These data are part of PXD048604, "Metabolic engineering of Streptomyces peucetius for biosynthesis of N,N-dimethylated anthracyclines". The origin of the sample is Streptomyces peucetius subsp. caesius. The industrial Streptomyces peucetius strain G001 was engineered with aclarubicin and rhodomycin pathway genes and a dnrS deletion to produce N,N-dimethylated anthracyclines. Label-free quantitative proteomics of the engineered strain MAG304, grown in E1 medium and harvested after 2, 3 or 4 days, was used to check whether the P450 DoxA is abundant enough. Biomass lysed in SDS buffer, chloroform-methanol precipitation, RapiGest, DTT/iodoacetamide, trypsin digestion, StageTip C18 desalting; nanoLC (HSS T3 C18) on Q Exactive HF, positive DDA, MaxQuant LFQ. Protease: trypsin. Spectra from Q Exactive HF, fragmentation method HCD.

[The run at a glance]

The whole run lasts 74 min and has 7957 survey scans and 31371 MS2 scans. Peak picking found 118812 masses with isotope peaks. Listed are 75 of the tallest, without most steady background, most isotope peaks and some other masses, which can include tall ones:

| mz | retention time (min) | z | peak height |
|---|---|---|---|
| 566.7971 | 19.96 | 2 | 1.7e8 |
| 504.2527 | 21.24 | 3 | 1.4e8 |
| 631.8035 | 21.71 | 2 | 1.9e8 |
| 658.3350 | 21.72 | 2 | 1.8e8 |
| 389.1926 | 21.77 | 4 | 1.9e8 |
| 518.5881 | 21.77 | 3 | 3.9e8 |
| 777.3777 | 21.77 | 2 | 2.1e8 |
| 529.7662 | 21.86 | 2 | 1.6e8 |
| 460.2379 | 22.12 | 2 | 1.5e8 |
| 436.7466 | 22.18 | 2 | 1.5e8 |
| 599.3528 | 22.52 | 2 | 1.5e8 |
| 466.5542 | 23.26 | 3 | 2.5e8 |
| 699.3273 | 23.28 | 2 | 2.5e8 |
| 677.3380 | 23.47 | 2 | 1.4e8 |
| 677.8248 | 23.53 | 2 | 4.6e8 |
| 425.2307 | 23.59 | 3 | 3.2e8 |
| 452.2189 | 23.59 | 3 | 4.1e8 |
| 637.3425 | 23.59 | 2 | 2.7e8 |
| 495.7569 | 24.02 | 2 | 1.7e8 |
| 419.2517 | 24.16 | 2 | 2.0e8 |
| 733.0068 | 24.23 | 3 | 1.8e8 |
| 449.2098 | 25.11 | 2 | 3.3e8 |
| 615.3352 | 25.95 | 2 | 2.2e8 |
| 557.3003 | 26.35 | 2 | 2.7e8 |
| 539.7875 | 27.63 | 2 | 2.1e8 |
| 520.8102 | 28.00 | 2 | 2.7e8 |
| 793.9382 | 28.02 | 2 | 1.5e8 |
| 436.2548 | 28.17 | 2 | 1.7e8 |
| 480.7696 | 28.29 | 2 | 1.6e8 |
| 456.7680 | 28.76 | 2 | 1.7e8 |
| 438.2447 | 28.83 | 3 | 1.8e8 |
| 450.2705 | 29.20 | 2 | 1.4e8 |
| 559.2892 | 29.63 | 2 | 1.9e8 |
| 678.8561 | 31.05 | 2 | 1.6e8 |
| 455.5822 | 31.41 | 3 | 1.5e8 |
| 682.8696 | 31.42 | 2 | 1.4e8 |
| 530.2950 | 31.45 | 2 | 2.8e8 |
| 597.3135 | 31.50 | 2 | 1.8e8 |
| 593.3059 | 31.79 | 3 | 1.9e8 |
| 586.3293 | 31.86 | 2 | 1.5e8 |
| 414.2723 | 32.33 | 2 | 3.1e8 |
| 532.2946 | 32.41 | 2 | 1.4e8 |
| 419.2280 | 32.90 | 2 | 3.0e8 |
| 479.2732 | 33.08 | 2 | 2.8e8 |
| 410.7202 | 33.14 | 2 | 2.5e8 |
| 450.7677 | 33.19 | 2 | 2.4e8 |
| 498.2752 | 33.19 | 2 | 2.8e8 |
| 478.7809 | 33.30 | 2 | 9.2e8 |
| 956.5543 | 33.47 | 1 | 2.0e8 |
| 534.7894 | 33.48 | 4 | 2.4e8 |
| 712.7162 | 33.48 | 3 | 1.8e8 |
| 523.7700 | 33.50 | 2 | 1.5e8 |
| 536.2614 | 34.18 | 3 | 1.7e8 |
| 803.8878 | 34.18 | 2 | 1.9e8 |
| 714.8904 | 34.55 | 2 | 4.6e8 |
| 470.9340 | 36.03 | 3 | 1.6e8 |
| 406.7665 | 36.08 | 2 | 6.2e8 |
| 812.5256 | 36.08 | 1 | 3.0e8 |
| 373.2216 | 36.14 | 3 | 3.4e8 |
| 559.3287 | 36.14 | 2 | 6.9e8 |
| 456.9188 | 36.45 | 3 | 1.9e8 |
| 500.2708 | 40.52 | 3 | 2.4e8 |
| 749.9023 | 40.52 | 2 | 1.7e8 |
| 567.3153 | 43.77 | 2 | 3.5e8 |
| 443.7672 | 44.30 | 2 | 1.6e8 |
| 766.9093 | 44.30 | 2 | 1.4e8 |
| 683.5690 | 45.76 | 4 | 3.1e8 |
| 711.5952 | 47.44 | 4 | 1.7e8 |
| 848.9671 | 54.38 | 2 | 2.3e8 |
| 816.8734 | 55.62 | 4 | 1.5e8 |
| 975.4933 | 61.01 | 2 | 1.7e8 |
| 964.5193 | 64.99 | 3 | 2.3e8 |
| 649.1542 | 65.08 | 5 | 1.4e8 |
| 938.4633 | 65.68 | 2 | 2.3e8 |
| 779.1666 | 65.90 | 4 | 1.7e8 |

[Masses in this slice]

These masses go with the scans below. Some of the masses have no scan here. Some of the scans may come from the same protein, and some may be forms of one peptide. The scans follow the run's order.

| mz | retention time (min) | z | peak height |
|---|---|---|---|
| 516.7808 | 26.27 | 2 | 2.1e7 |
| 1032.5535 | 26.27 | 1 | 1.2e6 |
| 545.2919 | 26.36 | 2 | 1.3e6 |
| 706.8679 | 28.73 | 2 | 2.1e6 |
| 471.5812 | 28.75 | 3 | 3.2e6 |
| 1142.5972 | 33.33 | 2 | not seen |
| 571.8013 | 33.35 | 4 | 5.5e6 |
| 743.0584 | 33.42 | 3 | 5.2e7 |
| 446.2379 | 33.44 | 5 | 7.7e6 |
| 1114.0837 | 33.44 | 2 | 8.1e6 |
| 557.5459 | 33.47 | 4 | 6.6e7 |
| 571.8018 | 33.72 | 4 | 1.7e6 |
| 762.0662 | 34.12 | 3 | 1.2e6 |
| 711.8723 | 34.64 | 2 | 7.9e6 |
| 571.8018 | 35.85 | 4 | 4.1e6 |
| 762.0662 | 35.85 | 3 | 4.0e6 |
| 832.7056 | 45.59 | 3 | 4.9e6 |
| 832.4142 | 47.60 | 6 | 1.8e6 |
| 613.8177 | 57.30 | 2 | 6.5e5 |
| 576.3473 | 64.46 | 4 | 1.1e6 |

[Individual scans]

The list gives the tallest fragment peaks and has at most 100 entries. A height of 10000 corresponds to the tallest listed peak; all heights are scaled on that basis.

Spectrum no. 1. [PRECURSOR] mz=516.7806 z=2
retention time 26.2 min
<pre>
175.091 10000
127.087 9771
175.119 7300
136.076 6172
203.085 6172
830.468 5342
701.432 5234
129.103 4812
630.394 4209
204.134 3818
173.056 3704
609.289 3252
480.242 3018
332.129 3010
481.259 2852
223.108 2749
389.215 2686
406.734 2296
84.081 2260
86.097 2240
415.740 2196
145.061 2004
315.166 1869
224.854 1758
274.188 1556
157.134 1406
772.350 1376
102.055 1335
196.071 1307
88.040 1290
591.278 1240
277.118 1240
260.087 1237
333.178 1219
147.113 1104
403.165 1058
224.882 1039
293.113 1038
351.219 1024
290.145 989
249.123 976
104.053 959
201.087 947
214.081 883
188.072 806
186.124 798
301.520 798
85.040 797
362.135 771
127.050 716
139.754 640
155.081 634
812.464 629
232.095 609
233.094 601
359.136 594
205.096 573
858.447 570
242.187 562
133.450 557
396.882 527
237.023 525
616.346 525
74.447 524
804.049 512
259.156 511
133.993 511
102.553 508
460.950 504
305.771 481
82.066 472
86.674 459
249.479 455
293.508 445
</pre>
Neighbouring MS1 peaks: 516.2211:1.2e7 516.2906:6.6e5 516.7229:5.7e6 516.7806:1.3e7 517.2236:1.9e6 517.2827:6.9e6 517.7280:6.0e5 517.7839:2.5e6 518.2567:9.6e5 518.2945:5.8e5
Ion assignments:
84.08	K-NH3 immonium
86.10	L/I immonium
88.04	D immonium
102.06	E immonium
104.05	M immonium
175.09	a2
175.12	y1
201.09	internal-EA
203.09	b2
242.19	internal-LK
259.16	y4++
290.15	y2
332.13	b3
351.22	y6++
389.22	y3
403.17	b4
406.73	y7-H2O++
415.74	y7++
481.26	y8++
630.39	y5
701.43	y6
812.46	y7-H2O
830.47	y7
858.45	b8
Peptide matches: {"AMEALKVDR": "99%"}
Another precursor seems to contribute: DGSYEFEGK (2+), giving y1 147.11, b2 173.06, y2 204.13, b3 260.09, y3 333.18, y4 480.24, y5 609.29, y6 772.35

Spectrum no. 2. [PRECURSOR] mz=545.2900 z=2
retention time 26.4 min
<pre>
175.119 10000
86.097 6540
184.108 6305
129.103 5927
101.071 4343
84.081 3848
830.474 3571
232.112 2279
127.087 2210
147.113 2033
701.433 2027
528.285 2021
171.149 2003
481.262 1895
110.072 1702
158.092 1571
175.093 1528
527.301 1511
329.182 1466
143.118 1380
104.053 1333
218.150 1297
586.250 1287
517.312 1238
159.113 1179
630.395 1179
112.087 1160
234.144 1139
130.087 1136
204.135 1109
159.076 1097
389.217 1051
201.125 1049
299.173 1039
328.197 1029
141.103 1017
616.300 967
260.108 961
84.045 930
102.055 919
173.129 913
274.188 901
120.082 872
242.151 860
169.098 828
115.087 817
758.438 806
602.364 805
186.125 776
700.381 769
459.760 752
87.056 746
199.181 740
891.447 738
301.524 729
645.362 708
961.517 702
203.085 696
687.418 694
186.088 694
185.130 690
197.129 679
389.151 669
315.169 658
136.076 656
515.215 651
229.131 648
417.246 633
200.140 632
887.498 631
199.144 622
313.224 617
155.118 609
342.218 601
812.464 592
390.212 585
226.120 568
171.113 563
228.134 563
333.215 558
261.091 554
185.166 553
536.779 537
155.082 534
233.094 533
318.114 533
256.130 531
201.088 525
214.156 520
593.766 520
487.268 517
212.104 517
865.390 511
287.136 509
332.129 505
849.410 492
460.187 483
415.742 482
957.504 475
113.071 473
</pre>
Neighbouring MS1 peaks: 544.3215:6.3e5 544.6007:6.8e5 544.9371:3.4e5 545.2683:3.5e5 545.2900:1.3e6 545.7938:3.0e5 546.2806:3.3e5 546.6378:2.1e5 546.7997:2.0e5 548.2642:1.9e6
Relative to scan 1, the neutral mass is about 57.02 Da heavier. Shared peaks include scan 1's y1, y3, y5, y6, y7, y7++ and y8++. Shifted by that mass: that scan's b2 to 260.11, b3 to 389.15, b4 to 460.19.
Ion assignments:
84.05	E-H2O immonium
84.08	K-NH3 immonium
86.10	L/I immonium
101.07	a1
102.06	E immonium
104.05	M immonium
112.09	R-NH3 immonium
158.09	y1-NH3
175.12	y1
232.11	a2
260.11	b2
313.22	internal-ALK
332.13	internal-MEA
342.22	y6-H2O++
389.15	b3
389.22	y3
415.74	y7++
460.19	b4
481.26	y8++
517.31	y4
536.78	precursor-NH3++
630.40	y5
701.43	y6
812.46	y7-H2O
830.47	y7
961.52	y8
Peptide matches: {"(cam)-AMEALKVDR": "80%"}

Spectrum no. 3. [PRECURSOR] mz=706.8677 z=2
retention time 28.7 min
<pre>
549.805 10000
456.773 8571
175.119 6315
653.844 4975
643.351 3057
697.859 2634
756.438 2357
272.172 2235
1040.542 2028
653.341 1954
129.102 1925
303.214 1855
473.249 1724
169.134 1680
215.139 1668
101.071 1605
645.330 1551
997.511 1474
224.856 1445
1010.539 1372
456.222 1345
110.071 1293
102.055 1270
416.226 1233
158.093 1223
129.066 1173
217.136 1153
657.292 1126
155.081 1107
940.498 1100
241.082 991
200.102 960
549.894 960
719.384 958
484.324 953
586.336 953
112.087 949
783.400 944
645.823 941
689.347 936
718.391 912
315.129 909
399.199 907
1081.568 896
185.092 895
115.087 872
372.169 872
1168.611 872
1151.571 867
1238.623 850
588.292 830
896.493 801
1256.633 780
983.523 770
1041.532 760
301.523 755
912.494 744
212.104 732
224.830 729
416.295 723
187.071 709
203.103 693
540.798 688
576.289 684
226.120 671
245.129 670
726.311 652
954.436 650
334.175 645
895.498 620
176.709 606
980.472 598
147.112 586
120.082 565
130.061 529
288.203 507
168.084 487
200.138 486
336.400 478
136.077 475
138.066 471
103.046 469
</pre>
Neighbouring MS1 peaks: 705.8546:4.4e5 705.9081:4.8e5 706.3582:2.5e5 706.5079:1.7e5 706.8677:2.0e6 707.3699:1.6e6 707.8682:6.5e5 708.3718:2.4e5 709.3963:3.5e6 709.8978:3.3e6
Ion assignments:
101.07	a2
112.09	R-NH3 immonium
129.07	b2
155.08	internal-GP
158.09	y1-NH3
175.12	y1
187.07	internal-AD
200.10	b3
212.10	internal-GPG
245.13	y2-NH3
315.13	b4
399.20	y4-NH3
416.23	y4
456.22	y5-NH3
456.77	y9++
473.25	y5
540.80	y11-H2O++
549.81	y11++
576.29	b13++
586.34	y6
643.35	y7
657.29	b7
697.86	precursor-H2O++
756.44	y8
895.50	y9-NH3
912.49	a10
940.50	b10
980.47	b11-NH3
997.51	b11
1010.54	y10-NH3
1081.57	y11-NH3
1151.57	b13
1238.62	b14
Peptide matches: {"AGADADRLGLGPGSR": "99%"}

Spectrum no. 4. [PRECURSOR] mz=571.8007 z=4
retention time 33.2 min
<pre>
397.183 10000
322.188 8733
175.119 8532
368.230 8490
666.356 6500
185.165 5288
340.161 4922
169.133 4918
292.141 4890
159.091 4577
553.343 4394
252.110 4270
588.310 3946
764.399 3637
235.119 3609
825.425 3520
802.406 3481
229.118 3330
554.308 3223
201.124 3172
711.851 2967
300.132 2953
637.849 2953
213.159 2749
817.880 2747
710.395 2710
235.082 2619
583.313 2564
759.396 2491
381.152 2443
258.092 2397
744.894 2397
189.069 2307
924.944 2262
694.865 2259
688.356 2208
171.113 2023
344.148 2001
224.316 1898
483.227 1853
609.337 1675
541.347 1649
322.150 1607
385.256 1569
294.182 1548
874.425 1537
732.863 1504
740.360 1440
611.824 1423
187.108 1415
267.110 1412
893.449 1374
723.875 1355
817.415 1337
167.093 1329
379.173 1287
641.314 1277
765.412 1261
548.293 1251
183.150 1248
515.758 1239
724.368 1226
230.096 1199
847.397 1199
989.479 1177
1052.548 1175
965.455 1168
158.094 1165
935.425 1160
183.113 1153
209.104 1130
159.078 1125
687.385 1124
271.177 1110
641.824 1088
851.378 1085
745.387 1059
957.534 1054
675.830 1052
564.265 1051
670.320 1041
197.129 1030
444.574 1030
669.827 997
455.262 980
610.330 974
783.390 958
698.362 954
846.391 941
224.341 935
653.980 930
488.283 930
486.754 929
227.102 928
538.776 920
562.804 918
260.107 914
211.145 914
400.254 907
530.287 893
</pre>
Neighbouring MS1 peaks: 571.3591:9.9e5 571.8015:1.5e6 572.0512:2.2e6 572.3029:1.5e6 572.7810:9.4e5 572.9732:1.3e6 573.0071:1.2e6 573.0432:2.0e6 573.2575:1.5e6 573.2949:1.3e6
Ion assignments:
171.11	b2
300.13	y2
379.17	y3-H2O
397.18	y3
583.31	b12++
666.36	y6
711.85	b14++
724.37	y21+++
732.86	y13++
765.41	y7
957.53	b10
Peptide matches: {"IGSVAHAALHHAPC(cam)PVAVVPH(cam)S": "35%"}

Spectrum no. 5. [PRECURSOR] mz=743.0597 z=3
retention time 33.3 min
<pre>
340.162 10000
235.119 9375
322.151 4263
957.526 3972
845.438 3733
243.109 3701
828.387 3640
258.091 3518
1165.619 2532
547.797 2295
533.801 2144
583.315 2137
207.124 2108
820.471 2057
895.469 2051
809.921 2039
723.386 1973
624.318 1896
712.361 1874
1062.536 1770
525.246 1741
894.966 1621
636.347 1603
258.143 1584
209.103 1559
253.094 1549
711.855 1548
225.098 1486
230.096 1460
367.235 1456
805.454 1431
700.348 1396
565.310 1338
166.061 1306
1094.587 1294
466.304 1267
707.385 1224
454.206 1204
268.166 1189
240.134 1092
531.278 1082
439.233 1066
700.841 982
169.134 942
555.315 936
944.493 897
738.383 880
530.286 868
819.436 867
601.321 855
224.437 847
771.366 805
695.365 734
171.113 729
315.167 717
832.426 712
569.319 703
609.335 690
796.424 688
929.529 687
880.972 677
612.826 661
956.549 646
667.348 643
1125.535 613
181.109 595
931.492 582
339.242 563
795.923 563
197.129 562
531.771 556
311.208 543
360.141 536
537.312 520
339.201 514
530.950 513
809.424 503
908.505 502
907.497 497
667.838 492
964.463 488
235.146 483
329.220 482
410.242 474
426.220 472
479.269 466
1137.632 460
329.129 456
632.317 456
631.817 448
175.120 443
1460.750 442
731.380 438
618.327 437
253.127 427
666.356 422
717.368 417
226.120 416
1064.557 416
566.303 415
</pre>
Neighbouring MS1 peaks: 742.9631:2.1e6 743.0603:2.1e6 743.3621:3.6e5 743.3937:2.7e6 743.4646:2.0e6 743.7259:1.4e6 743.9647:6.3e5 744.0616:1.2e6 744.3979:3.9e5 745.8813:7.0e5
Ion assignments:
169.13	internal-PV-CO
171.11	b2
181.11	internal-AH-CO
197.13	internal-PV
207.12	internal-PH-CO
209.10	internal-AH
225.10	y2-H2O
230.10	internal-PC(cam)-CO
235.12	internal-PH
240.13	b3-H2O
243.11	y2
258.09	internal-PC(cam)
258.14	b3
268.17	internal-PVA
315.17	internal-GSVA
322.15	y3-H2O
329.13	internal-APC(cam)
339.20	b4-H2O
340.16	y3
367.24	internal-PVAV
410.24	b5-H2O
439.23	y4
466.30	internal-PVAVV
479.27	b10++
525.25	internal-PC(cam)PVA
531.77	y10++
537.31	a6
547.80	b11++
565.31	b6
583.32	b12++
609.34	y6
618.33	b7-H2O
624.32	internal-PC(cam)PVAV
636.35	b7
707.39	b8
711.86	b14++
712.36	b14++ isotope
796.42	y15++
805.45	y8
809.92	b16++
820.47	b9
845.44	b17++
894.97	b18++
895.47	b18++ isotope
929.53	a10
944.49	b19++
957.53	b10
1062.54	y10
1094.59	b11
1137.63	a12
1165.62	b12
Peptide matches: {"IGSVAHAALHHAPC(cam)PVAVVPHS": "99%"}

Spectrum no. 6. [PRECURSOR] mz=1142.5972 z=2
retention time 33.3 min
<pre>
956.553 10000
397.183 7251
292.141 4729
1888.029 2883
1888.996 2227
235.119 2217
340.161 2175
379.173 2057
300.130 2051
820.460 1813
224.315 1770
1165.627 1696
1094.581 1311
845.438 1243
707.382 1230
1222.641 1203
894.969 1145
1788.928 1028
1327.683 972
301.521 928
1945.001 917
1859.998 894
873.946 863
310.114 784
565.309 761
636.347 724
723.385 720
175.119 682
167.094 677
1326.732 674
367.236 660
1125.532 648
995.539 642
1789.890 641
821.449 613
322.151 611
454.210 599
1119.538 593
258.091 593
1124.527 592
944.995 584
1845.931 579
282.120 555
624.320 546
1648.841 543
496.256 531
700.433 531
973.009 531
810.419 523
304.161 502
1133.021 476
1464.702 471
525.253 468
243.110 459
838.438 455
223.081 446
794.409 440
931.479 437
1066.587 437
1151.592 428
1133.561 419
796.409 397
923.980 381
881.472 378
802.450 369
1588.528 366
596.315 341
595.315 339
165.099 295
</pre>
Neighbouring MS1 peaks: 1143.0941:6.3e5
Against scan 5, this peptide measures about 57.02 Da heavier. Shared peaks include that scan's b6, b7, b8, b9, b11, b12, b17++ and b18++. Moved by the same mass: scan 5's y2 to 300.13, y3 to 397.18, y4 to 496.26.
Ion assignments:
282.12	y2-H2O
300.13	y2
367.24	internal-PVAV
379.17	y3-H2O
397.18	y3
454.21	internal-PC(cam)PV
496.26	y4
525.25	internal-PC(cam)PVA
565.31	b6
595.32	y5
624.32	internal-PC(cam)PVAV
636.35	b7
707.38	b8
802.45	b9-H2O
820.46	b9
845.44	b17++
894.97	b18++
1066.59	a11
1094.58	b11
1165.63	b12
1327.68	y12
1464.70	y13
1648.84	y15
1788.93	b18
1860.00	a19
1888.03	b19
Peptide matches: {"IGSVAHAALHHAPC(cam)PVAVVPH(cam)S": "75%"}

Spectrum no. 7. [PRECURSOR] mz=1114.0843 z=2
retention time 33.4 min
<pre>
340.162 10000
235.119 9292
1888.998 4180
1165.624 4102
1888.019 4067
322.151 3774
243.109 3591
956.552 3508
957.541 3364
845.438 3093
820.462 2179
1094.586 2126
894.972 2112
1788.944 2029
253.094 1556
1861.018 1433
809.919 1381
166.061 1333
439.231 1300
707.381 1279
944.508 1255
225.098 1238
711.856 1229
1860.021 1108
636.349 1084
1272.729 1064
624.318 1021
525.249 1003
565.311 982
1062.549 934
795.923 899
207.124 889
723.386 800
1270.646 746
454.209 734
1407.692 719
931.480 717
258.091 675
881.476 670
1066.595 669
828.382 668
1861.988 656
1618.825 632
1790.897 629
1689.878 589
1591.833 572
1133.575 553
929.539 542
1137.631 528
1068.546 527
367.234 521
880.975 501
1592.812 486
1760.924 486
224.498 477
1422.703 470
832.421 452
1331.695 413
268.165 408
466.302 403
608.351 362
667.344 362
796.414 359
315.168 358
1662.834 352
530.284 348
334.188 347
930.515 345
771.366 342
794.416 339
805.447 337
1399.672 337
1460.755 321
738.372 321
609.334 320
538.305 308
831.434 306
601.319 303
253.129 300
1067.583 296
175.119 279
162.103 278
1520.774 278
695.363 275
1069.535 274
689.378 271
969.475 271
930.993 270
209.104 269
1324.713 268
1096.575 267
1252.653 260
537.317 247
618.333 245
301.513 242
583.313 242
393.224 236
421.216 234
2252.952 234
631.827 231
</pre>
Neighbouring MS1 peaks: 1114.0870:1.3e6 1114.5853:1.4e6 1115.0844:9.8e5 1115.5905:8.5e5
The same neutral mass as scan 5, at another charge and at about the same time. The peaks in common include that scan's b19++, y2, y3, y4, y6, y8, y10 and y15++.
Ion assignments:
207.12	internal-PH-CO
209.10	internal-AH
225.10	y2-H2O
235.12	internal-PH
243.11	y2
258.09	internal-PC(cam)
268.17	internal-PVA
315.17	internal-GSVA
322.15	y3-H2O
334.19	internal-VPH
340.16	y3
367.23	internal-PVAV
393.22	internal-HAAL
421.22	y4-H2O
439.23	y4
466.30	internal-PVAVV
525.25	internal-PC(cam)PVA
537.32	a6
538.31	y5
565.31	b6
583.31	b12++
608.35	a7
609.33	y6
618.33	b7-H2O
624.32	internal-PC(cam)PVAV
636.35	b7
689.38	b8-H2O
707.38	b8
711.86	b14++
796.41	y15++
805.45	y8
809.92	b16++
820.46	b9
845.44	b17++
894.97	b18++
929.54	a10
944.51	b19++
957.54	b10
1062.55	y10
1066.60	a11
1094.59	b11
1133.58	y11
1137.63	a12
1165.62	b12
1270.65	y12
1407.69	y13
1422.70	b14
1520.77	y14
1591.83	y15
1618.83	b16
1662.83	y16
1689.88	b17
1788.94	b18
1860.02	a19
1861.02	a19 isotope
1888.02	b19
Peptide matches: {"IGSVAHAALHHAPC(cam)PVAVVPHS": "99%"}

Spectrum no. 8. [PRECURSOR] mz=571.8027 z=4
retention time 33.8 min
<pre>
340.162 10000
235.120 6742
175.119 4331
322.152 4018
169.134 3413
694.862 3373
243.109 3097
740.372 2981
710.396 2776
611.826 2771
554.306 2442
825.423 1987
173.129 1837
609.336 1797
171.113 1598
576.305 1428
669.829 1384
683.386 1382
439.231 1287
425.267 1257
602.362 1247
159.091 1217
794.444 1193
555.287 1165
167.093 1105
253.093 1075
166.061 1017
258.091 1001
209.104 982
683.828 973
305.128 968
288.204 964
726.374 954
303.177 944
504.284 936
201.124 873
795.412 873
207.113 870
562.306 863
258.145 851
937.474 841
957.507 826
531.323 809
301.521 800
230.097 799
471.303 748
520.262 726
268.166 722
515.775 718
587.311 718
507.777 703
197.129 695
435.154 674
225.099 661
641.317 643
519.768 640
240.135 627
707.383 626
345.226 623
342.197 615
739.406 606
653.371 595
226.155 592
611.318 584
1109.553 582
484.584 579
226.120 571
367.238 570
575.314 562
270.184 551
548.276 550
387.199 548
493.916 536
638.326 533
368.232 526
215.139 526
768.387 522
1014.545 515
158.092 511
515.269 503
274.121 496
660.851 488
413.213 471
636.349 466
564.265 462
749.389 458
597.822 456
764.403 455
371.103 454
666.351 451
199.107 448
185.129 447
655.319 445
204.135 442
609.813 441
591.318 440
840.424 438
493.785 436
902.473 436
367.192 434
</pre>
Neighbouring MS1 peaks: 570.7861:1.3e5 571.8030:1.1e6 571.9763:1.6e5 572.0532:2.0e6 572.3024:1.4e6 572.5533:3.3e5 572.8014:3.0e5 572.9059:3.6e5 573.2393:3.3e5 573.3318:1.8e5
Against scan 5, this peptide measures about 57.02 Da heavier. The peaks in common include scan 5's b2, b3, b7, b8, y2, y3, y4 and y6. Shifted by that mass, divided by the ion's charge: scan 5's b10 to 1014.55, b10++ to 507.78, b11++ to 576.31, b12++ to 611.83, b14++ to 740.37.
Ion assignments:
171.11	b2
225.10	y2-H2O
240.14	b3-H2O
243.11	y2
258.15	b3
268.17	internal-PVA
322.15	y3-H2O
340.16	y3
439.23	y4
493.92	b14+++
507.78	b10++
576.31	b11++
609.34	y6
611.83	b12++
636.35	b7
707.38	b8
740.37	b14++
1014.55	b10
Peptide matches: {"IGSVAHAALH(cam)HAPC(cam)PVAVVPHS": "60%"}

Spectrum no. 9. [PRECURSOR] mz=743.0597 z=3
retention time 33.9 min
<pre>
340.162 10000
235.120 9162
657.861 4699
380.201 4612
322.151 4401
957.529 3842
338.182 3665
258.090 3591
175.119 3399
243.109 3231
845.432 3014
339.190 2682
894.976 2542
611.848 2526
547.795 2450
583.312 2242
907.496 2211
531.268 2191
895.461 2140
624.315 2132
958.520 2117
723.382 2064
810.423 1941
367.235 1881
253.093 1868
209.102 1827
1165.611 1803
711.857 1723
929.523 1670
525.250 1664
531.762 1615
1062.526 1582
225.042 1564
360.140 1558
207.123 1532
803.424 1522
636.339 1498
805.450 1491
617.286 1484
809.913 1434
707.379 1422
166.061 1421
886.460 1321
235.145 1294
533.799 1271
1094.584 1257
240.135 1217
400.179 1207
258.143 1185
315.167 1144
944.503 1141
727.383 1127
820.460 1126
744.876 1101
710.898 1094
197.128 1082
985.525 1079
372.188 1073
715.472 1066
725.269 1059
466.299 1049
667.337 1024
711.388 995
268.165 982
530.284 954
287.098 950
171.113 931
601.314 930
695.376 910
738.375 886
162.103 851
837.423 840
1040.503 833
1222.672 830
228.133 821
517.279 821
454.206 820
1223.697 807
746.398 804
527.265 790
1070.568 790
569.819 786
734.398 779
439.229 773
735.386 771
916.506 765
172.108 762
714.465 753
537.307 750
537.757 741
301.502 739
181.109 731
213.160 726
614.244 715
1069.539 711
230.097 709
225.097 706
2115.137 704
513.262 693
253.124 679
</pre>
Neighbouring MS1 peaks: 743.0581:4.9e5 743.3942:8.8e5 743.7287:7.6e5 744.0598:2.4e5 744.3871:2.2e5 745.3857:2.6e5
The same precursor as scan 5. The peaks in common include that scan's b17++, b18++, b19++, y2, y3, y4, y8 and y10.
Ion assignments:
171.11	b2
225.10	y2-H2O
240.14	b3-H2O
243.11	y2
258.14	b3
268.17	internal-PVA
315.17	internal-GSVA
322.15	y3-H2O
340.16	y3
367.24	internal-PVAV
439.23	y4
466.30	internal-PVAVV
525.25	internal-PC(cam)PVA
547.80	b11++
583.31	b12++
624.32	internal-PC(cam)PVAV
636.34	b7
707.38	b8
711.86	b14++
805.45	y8
809.91	b16++
820.46	b9
845.43	b17++
894.98	b18++
929.52	a10
944.50	b19++
957.53	b10
985.53	y19++
1062.53	y10
1094.58	b11
1165.61	b12
Peptide matches: {"IGSVAHAALHHAPC(cam)PVAVVPHS": "99%"}

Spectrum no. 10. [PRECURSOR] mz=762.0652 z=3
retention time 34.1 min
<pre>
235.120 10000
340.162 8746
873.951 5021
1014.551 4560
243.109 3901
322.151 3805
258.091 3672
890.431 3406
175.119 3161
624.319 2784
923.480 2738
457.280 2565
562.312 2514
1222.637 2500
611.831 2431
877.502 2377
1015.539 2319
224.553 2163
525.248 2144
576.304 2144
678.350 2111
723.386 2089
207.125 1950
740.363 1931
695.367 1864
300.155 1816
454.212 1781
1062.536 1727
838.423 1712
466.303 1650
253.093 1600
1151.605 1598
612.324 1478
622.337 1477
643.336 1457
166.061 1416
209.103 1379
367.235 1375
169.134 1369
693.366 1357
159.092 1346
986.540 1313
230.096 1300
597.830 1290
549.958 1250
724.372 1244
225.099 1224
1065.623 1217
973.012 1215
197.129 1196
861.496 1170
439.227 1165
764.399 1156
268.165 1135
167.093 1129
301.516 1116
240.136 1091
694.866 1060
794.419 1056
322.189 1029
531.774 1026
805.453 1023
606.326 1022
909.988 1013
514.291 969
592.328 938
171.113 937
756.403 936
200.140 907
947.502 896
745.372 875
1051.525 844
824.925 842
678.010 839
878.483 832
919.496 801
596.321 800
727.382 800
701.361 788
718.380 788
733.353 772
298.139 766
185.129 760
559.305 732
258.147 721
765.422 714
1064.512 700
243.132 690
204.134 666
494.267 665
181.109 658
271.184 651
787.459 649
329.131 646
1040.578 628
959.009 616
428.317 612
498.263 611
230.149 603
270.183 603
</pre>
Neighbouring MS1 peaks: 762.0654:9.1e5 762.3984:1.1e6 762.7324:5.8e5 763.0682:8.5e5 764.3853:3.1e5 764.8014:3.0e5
Compared with scan 5, this peptide measures about 57.02 Da heavier. The peaks in common include that scan's b2, b3, y2, y3, y4, y8, y10 and y10++. Shifted by that mass: scan 5's b6 to 622.34, b7 to 693.37, b8 to 764.40, b9 to 877.50, b10 to 1014.55.
Ion assignments:
171.11	b2
225.10	y2-H2O
230.15	a3
240.14	b3-H2O
243.11	y2
258.15	b3
268.17	internal-PVA
270.18	internal-VAV
322.15	y3-H2O
322.19	internal-ALH
340.16	y3
367.24	internal-PVAV
439.23	y4
454.21	internal-PC(cam)PV
466.30	internal-PVAVV
525.25	internal-PC(cam)PVA
531.77	y10++
576.30	b11++
611.83	b12++
622.34	b6
624.32	internal-PC(cam)PVAV
693.37	b7
724.37	y21+++
740.36	b14++
756.40	precursor-NH3+++
764.40	b8
787.46	y8-H2O
805.45	y8
838.42	b16++
873.95	b17++
877.50	b9
923.48	b18++
973.01	b19++
1014.55	b10
1062.54	y10
1151.61	b11
1222.64	b12
Peptide matches: {"IGSVAH(cam)AALHHAPC(cam)PVAVVPHS": "60%", "(cam)-IGSVAHAALHHAPC(cam)PVAVVPHS": "10%"}
The fragments leave the site open.

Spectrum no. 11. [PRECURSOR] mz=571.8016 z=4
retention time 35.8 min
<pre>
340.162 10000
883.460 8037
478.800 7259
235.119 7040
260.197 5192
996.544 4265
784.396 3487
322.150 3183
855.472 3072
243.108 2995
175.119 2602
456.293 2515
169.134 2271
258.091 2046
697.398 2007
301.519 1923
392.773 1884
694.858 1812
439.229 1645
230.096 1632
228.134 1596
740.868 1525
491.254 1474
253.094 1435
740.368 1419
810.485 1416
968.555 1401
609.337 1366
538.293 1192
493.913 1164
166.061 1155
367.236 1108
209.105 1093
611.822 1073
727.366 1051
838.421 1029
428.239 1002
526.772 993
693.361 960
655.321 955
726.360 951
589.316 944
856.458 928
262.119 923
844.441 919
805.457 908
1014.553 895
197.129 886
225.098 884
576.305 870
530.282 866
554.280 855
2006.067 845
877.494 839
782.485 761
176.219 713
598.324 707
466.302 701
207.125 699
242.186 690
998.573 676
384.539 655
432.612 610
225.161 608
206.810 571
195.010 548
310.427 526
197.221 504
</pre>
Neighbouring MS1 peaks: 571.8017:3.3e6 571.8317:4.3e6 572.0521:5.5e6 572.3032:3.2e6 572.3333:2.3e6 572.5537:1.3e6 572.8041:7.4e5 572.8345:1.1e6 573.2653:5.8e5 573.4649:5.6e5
Ion assignments:
225.10	y2-H2O
228.13	b2
243.11	y2
322.15	y3-H2O
340.16	y3
367.24	internal-PVAV
384.54	b11+++
439.23	y4
466.30	internal-PVAVV
493.91	b14+++
538.29	y5
576.31	b11++
609.34	y6
611.82	b12++
693.36	b7
740.37	b14++
740.87	b14++ isotope
805.46	y8
838.42	b16++
877.49	b9
996.54	b10-H2O
1014.55	b10
Peptide matches: {"(cam)-IGSVAHAALHHAPC(cam)PVAVVPHS": "50%", "IGSVAH(cam)AALHHAPC(cam)PVAVVPHS": "5%"}
The fragments leave the site open.

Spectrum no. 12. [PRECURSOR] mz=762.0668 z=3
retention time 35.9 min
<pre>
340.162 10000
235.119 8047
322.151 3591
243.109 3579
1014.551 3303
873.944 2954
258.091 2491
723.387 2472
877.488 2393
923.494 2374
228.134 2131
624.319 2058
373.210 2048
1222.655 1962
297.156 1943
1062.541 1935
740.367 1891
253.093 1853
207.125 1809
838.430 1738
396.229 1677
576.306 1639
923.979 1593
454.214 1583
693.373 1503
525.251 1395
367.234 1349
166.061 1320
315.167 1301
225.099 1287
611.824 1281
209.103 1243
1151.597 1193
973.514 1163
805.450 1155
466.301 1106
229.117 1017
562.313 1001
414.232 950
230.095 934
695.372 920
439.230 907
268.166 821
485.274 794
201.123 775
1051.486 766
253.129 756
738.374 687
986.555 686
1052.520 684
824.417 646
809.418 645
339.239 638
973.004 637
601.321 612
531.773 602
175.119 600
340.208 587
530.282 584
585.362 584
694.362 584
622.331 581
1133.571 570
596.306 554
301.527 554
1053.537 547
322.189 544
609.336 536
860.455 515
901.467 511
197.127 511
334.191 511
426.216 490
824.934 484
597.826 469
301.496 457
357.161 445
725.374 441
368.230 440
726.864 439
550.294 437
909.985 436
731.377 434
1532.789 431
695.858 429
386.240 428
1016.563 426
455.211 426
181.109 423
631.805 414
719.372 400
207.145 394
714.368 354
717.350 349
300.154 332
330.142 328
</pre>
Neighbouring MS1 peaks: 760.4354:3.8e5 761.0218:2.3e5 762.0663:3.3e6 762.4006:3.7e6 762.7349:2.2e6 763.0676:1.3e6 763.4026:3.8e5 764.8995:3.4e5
Compared with scan 5, this peptide measures about 57.02 Da heavier. Shared peaks include scan 5's y2, y3, y4, y6, y8, y10 and y10++. Moved by the same mass: scan 5's b2 to 228.13, b3 to 315.17, b6 to 622.33, b7 to 693.37, b9 to 877.49.
Ion assignments:
181.11	internal-AH-CO
197.13	internal-PV
207.13	internal-PH-CO
209.10	internal-AH
225.10	y2-H2O
228.13	b2
230.10	internal-PC(cam)-CO
235.12	internal-PH
243.11	y2
258.09	internal-PC(cam)
268.17	internal-PVA
297.16	b3-H2O
315.17	b3
322.15	y3-H2O
322.19	internal-ALH
340.16	y3
357.16	internal-C(cam)PV
367.23	internal-PVAV
386.24	a4
396.23	b4-H2O
414.23	b4
439.23	y4
454.21	internal-PC(cam)PV
466.30	internal-PVAVV
485.27	b5
525.25	internal-PC(cam)PVA
531.77	y10++
576.31	b11++
609.34	y6
611.82	b12++
622.33	b6
624.32	internal-PC(cam)PVAV
693.37	b7
740.37	b14++
805.45	y8
838.43	b16++
873.94	b17++
877.49	b9
923.49	b18++
973.00	b19++
973.51	b19++ isotope
986.56	a10
1014.55	b10
1062.54	y10
1133.57	y11
1151.60	b11
1222.66	b12
Peptide matches: {"(cam)-IGSVAHAALHHAPC(cam)PVAVVPHS": "75%"}

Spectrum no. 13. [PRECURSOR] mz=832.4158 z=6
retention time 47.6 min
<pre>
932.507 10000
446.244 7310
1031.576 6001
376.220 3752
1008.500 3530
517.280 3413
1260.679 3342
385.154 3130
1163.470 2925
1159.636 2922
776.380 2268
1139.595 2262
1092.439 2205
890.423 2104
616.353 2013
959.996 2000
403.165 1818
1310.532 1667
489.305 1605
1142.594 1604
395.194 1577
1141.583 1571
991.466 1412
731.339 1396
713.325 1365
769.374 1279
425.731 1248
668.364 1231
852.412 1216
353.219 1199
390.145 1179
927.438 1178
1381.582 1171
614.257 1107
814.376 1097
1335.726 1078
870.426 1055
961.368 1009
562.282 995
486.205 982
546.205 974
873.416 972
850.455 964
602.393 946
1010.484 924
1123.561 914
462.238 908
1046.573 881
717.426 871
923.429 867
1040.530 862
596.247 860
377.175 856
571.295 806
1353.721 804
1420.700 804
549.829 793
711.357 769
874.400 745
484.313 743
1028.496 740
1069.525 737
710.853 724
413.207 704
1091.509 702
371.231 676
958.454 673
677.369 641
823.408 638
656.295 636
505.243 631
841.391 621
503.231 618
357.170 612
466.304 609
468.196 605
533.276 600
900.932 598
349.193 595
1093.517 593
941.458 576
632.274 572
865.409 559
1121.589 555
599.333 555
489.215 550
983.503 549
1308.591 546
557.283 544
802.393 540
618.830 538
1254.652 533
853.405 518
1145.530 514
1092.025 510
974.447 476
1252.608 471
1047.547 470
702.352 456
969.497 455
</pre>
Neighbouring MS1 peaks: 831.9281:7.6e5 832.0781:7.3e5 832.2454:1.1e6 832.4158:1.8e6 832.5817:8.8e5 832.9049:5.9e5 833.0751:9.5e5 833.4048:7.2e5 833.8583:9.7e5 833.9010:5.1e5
Ion assignments: none made
Peptide matches: no reliable match

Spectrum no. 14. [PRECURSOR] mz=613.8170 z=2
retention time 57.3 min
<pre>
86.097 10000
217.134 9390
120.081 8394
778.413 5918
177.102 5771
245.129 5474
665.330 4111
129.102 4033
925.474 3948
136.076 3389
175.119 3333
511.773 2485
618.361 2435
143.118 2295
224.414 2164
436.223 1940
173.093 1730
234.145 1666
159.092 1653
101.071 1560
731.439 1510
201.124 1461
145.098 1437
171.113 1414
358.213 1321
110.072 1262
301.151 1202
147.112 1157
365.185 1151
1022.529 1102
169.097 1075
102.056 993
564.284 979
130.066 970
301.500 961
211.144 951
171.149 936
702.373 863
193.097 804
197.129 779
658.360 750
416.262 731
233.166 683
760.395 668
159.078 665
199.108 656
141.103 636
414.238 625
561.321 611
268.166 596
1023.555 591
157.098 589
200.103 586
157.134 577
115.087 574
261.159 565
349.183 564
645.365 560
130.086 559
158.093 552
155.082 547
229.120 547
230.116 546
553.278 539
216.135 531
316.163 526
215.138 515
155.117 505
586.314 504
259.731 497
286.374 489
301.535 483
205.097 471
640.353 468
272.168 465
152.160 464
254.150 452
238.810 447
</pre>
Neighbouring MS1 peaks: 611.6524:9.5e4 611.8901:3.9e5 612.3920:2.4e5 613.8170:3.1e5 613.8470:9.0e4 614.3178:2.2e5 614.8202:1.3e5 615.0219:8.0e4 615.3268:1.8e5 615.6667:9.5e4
Ion assignments:
86.10	L/I immonium
101.07	Q immonium
120.08	F immonium
129.10	y1-H2O
130.09	y1-NH3
147.11	y1
177.10	a2
197.13	internal-LT-H2O
200.10	internal-QA
205.10	b2
215.14	internal-LT
216.14	y2-H2O
217.13	internal-FP-CO
233.17	internal-FL-CO
234.15	y2
245.13	internal-FP
261.16	internal-FL
301.15	internal-TQA
358.21	internal-PFL
365.19	y3
414.24	internal-LTQA
436.22	y4
511.77	y9++
564.28	y5
658.36	internal-PFLTQA
665.33	y6
760.40	y7-H2O
778.41	y7
925.47	y8
1022.53	y9
Peptide matches: {"GFPFLTQAMSK": "99%"}

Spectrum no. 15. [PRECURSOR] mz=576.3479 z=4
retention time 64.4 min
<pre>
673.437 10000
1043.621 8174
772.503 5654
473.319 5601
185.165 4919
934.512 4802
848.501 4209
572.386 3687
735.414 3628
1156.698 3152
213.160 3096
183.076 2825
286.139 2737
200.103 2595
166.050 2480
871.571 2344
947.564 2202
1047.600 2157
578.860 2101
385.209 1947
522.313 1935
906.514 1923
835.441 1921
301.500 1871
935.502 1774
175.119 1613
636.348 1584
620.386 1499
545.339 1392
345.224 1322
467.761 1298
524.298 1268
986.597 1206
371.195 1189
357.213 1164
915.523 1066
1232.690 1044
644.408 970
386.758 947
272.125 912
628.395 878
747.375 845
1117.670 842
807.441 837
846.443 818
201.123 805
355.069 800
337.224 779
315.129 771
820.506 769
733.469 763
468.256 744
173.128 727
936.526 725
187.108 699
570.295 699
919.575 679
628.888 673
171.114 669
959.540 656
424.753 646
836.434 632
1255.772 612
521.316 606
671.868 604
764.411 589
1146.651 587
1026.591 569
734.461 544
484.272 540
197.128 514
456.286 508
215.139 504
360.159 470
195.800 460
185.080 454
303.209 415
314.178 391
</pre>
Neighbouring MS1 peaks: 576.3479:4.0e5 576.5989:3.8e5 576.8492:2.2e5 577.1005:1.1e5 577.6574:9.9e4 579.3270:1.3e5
Ion assignments:
171.11	internal-AV
173.13	internal-VT-CO
183.08	b2-NH3
185.17	internal-VI-CO
200.10	b2
201.12	internal-VT
213.16	internal-VI
272.13	internal-GDV
286.14	internal-IGD
303.21	y2
315.13	b3
337.22	y6++
357.21	internal-VTVG
371.20	internal-GDVV
385.21	internal-VIGD
386.76	y7++
456.29	y4-NH3
467.76	b9++
468.26	internal-DVRP
473.32	y4
522.31	y10++
524.30	b10++
570.30	b5
572.39	y5
578.86	y11++
628.40	y12++
673.44	y6
734.46	y14++
747.38	b7-NH3
764.41	b7
772.50	y7
807.44	a8
835.44	b8
871.57	y8
906.51	b18-H2O++
915.52	b18++
934.51	b9
986.60	y9
1026.59	y10-NH3
1043.62	y10
1047.60	b10
1146.65	b11
1156.70	y11
1255.77	y12
Peptide matches: {"AQDVRPPAVIVIGDVVTVGLRK": "99%"}

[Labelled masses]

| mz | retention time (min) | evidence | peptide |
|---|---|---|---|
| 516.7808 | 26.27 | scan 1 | AMEALKVDR |
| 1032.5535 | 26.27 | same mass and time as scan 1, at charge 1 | AMEALKVDR |
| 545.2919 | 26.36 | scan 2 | (cam)-AMEALKVDR (uncertain) |
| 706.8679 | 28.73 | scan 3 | AGADADRLGLGPGSR |
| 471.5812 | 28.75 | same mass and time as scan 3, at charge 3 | AGADADRLGLGPGSR |
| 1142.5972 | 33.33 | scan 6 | IGSVAHAALHHAPC(cam)PVAVVPH(cam)S (uncertain) |
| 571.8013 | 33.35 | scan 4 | IGSVAHAALHHAPC(cam)PVAVVPH(cam)S (only a guess) |
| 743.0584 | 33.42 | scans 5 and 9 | IGSVAHAALHHAPC(cam)PVAVVPHS |
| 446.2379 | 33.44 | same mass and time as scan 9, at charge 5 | IGSVAHAALHHAPC(cam)PVAVVPHS |
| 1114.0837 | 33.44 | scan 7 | IGSVAHAALHHAPC(cam)PVAVVPHS |
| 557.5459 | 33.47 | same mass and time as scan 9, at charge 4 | IGSVAHAALHHAPC(cam)PVAVVPHS |
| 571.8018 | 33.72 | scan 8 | IGSVAHAALH(cam)HAPC(cam)PVAVVPHS (uncertain) |
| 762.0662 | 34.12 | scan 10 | IGSVAH(cam)AALHHAPC(cam)PVAVVPHS (uncertain) |
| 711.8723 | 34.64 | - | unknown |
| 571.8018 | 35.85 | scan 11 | (cam)-IGSVAHAALHHAPC(cam)PVAVVPHS (only a guess) |
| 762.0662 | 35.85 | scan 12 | (cam)-IGSVAHAALHHAPC(cam)PVAVVPHS (uncertain) |
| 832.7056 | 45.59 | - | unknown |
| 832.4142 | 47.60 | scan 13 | unknown |
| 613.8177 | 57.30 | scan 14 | GFPFLTQAMSK |
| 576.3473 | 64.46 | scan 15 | AQDVRPPAVIVIGDVVTVGLRK |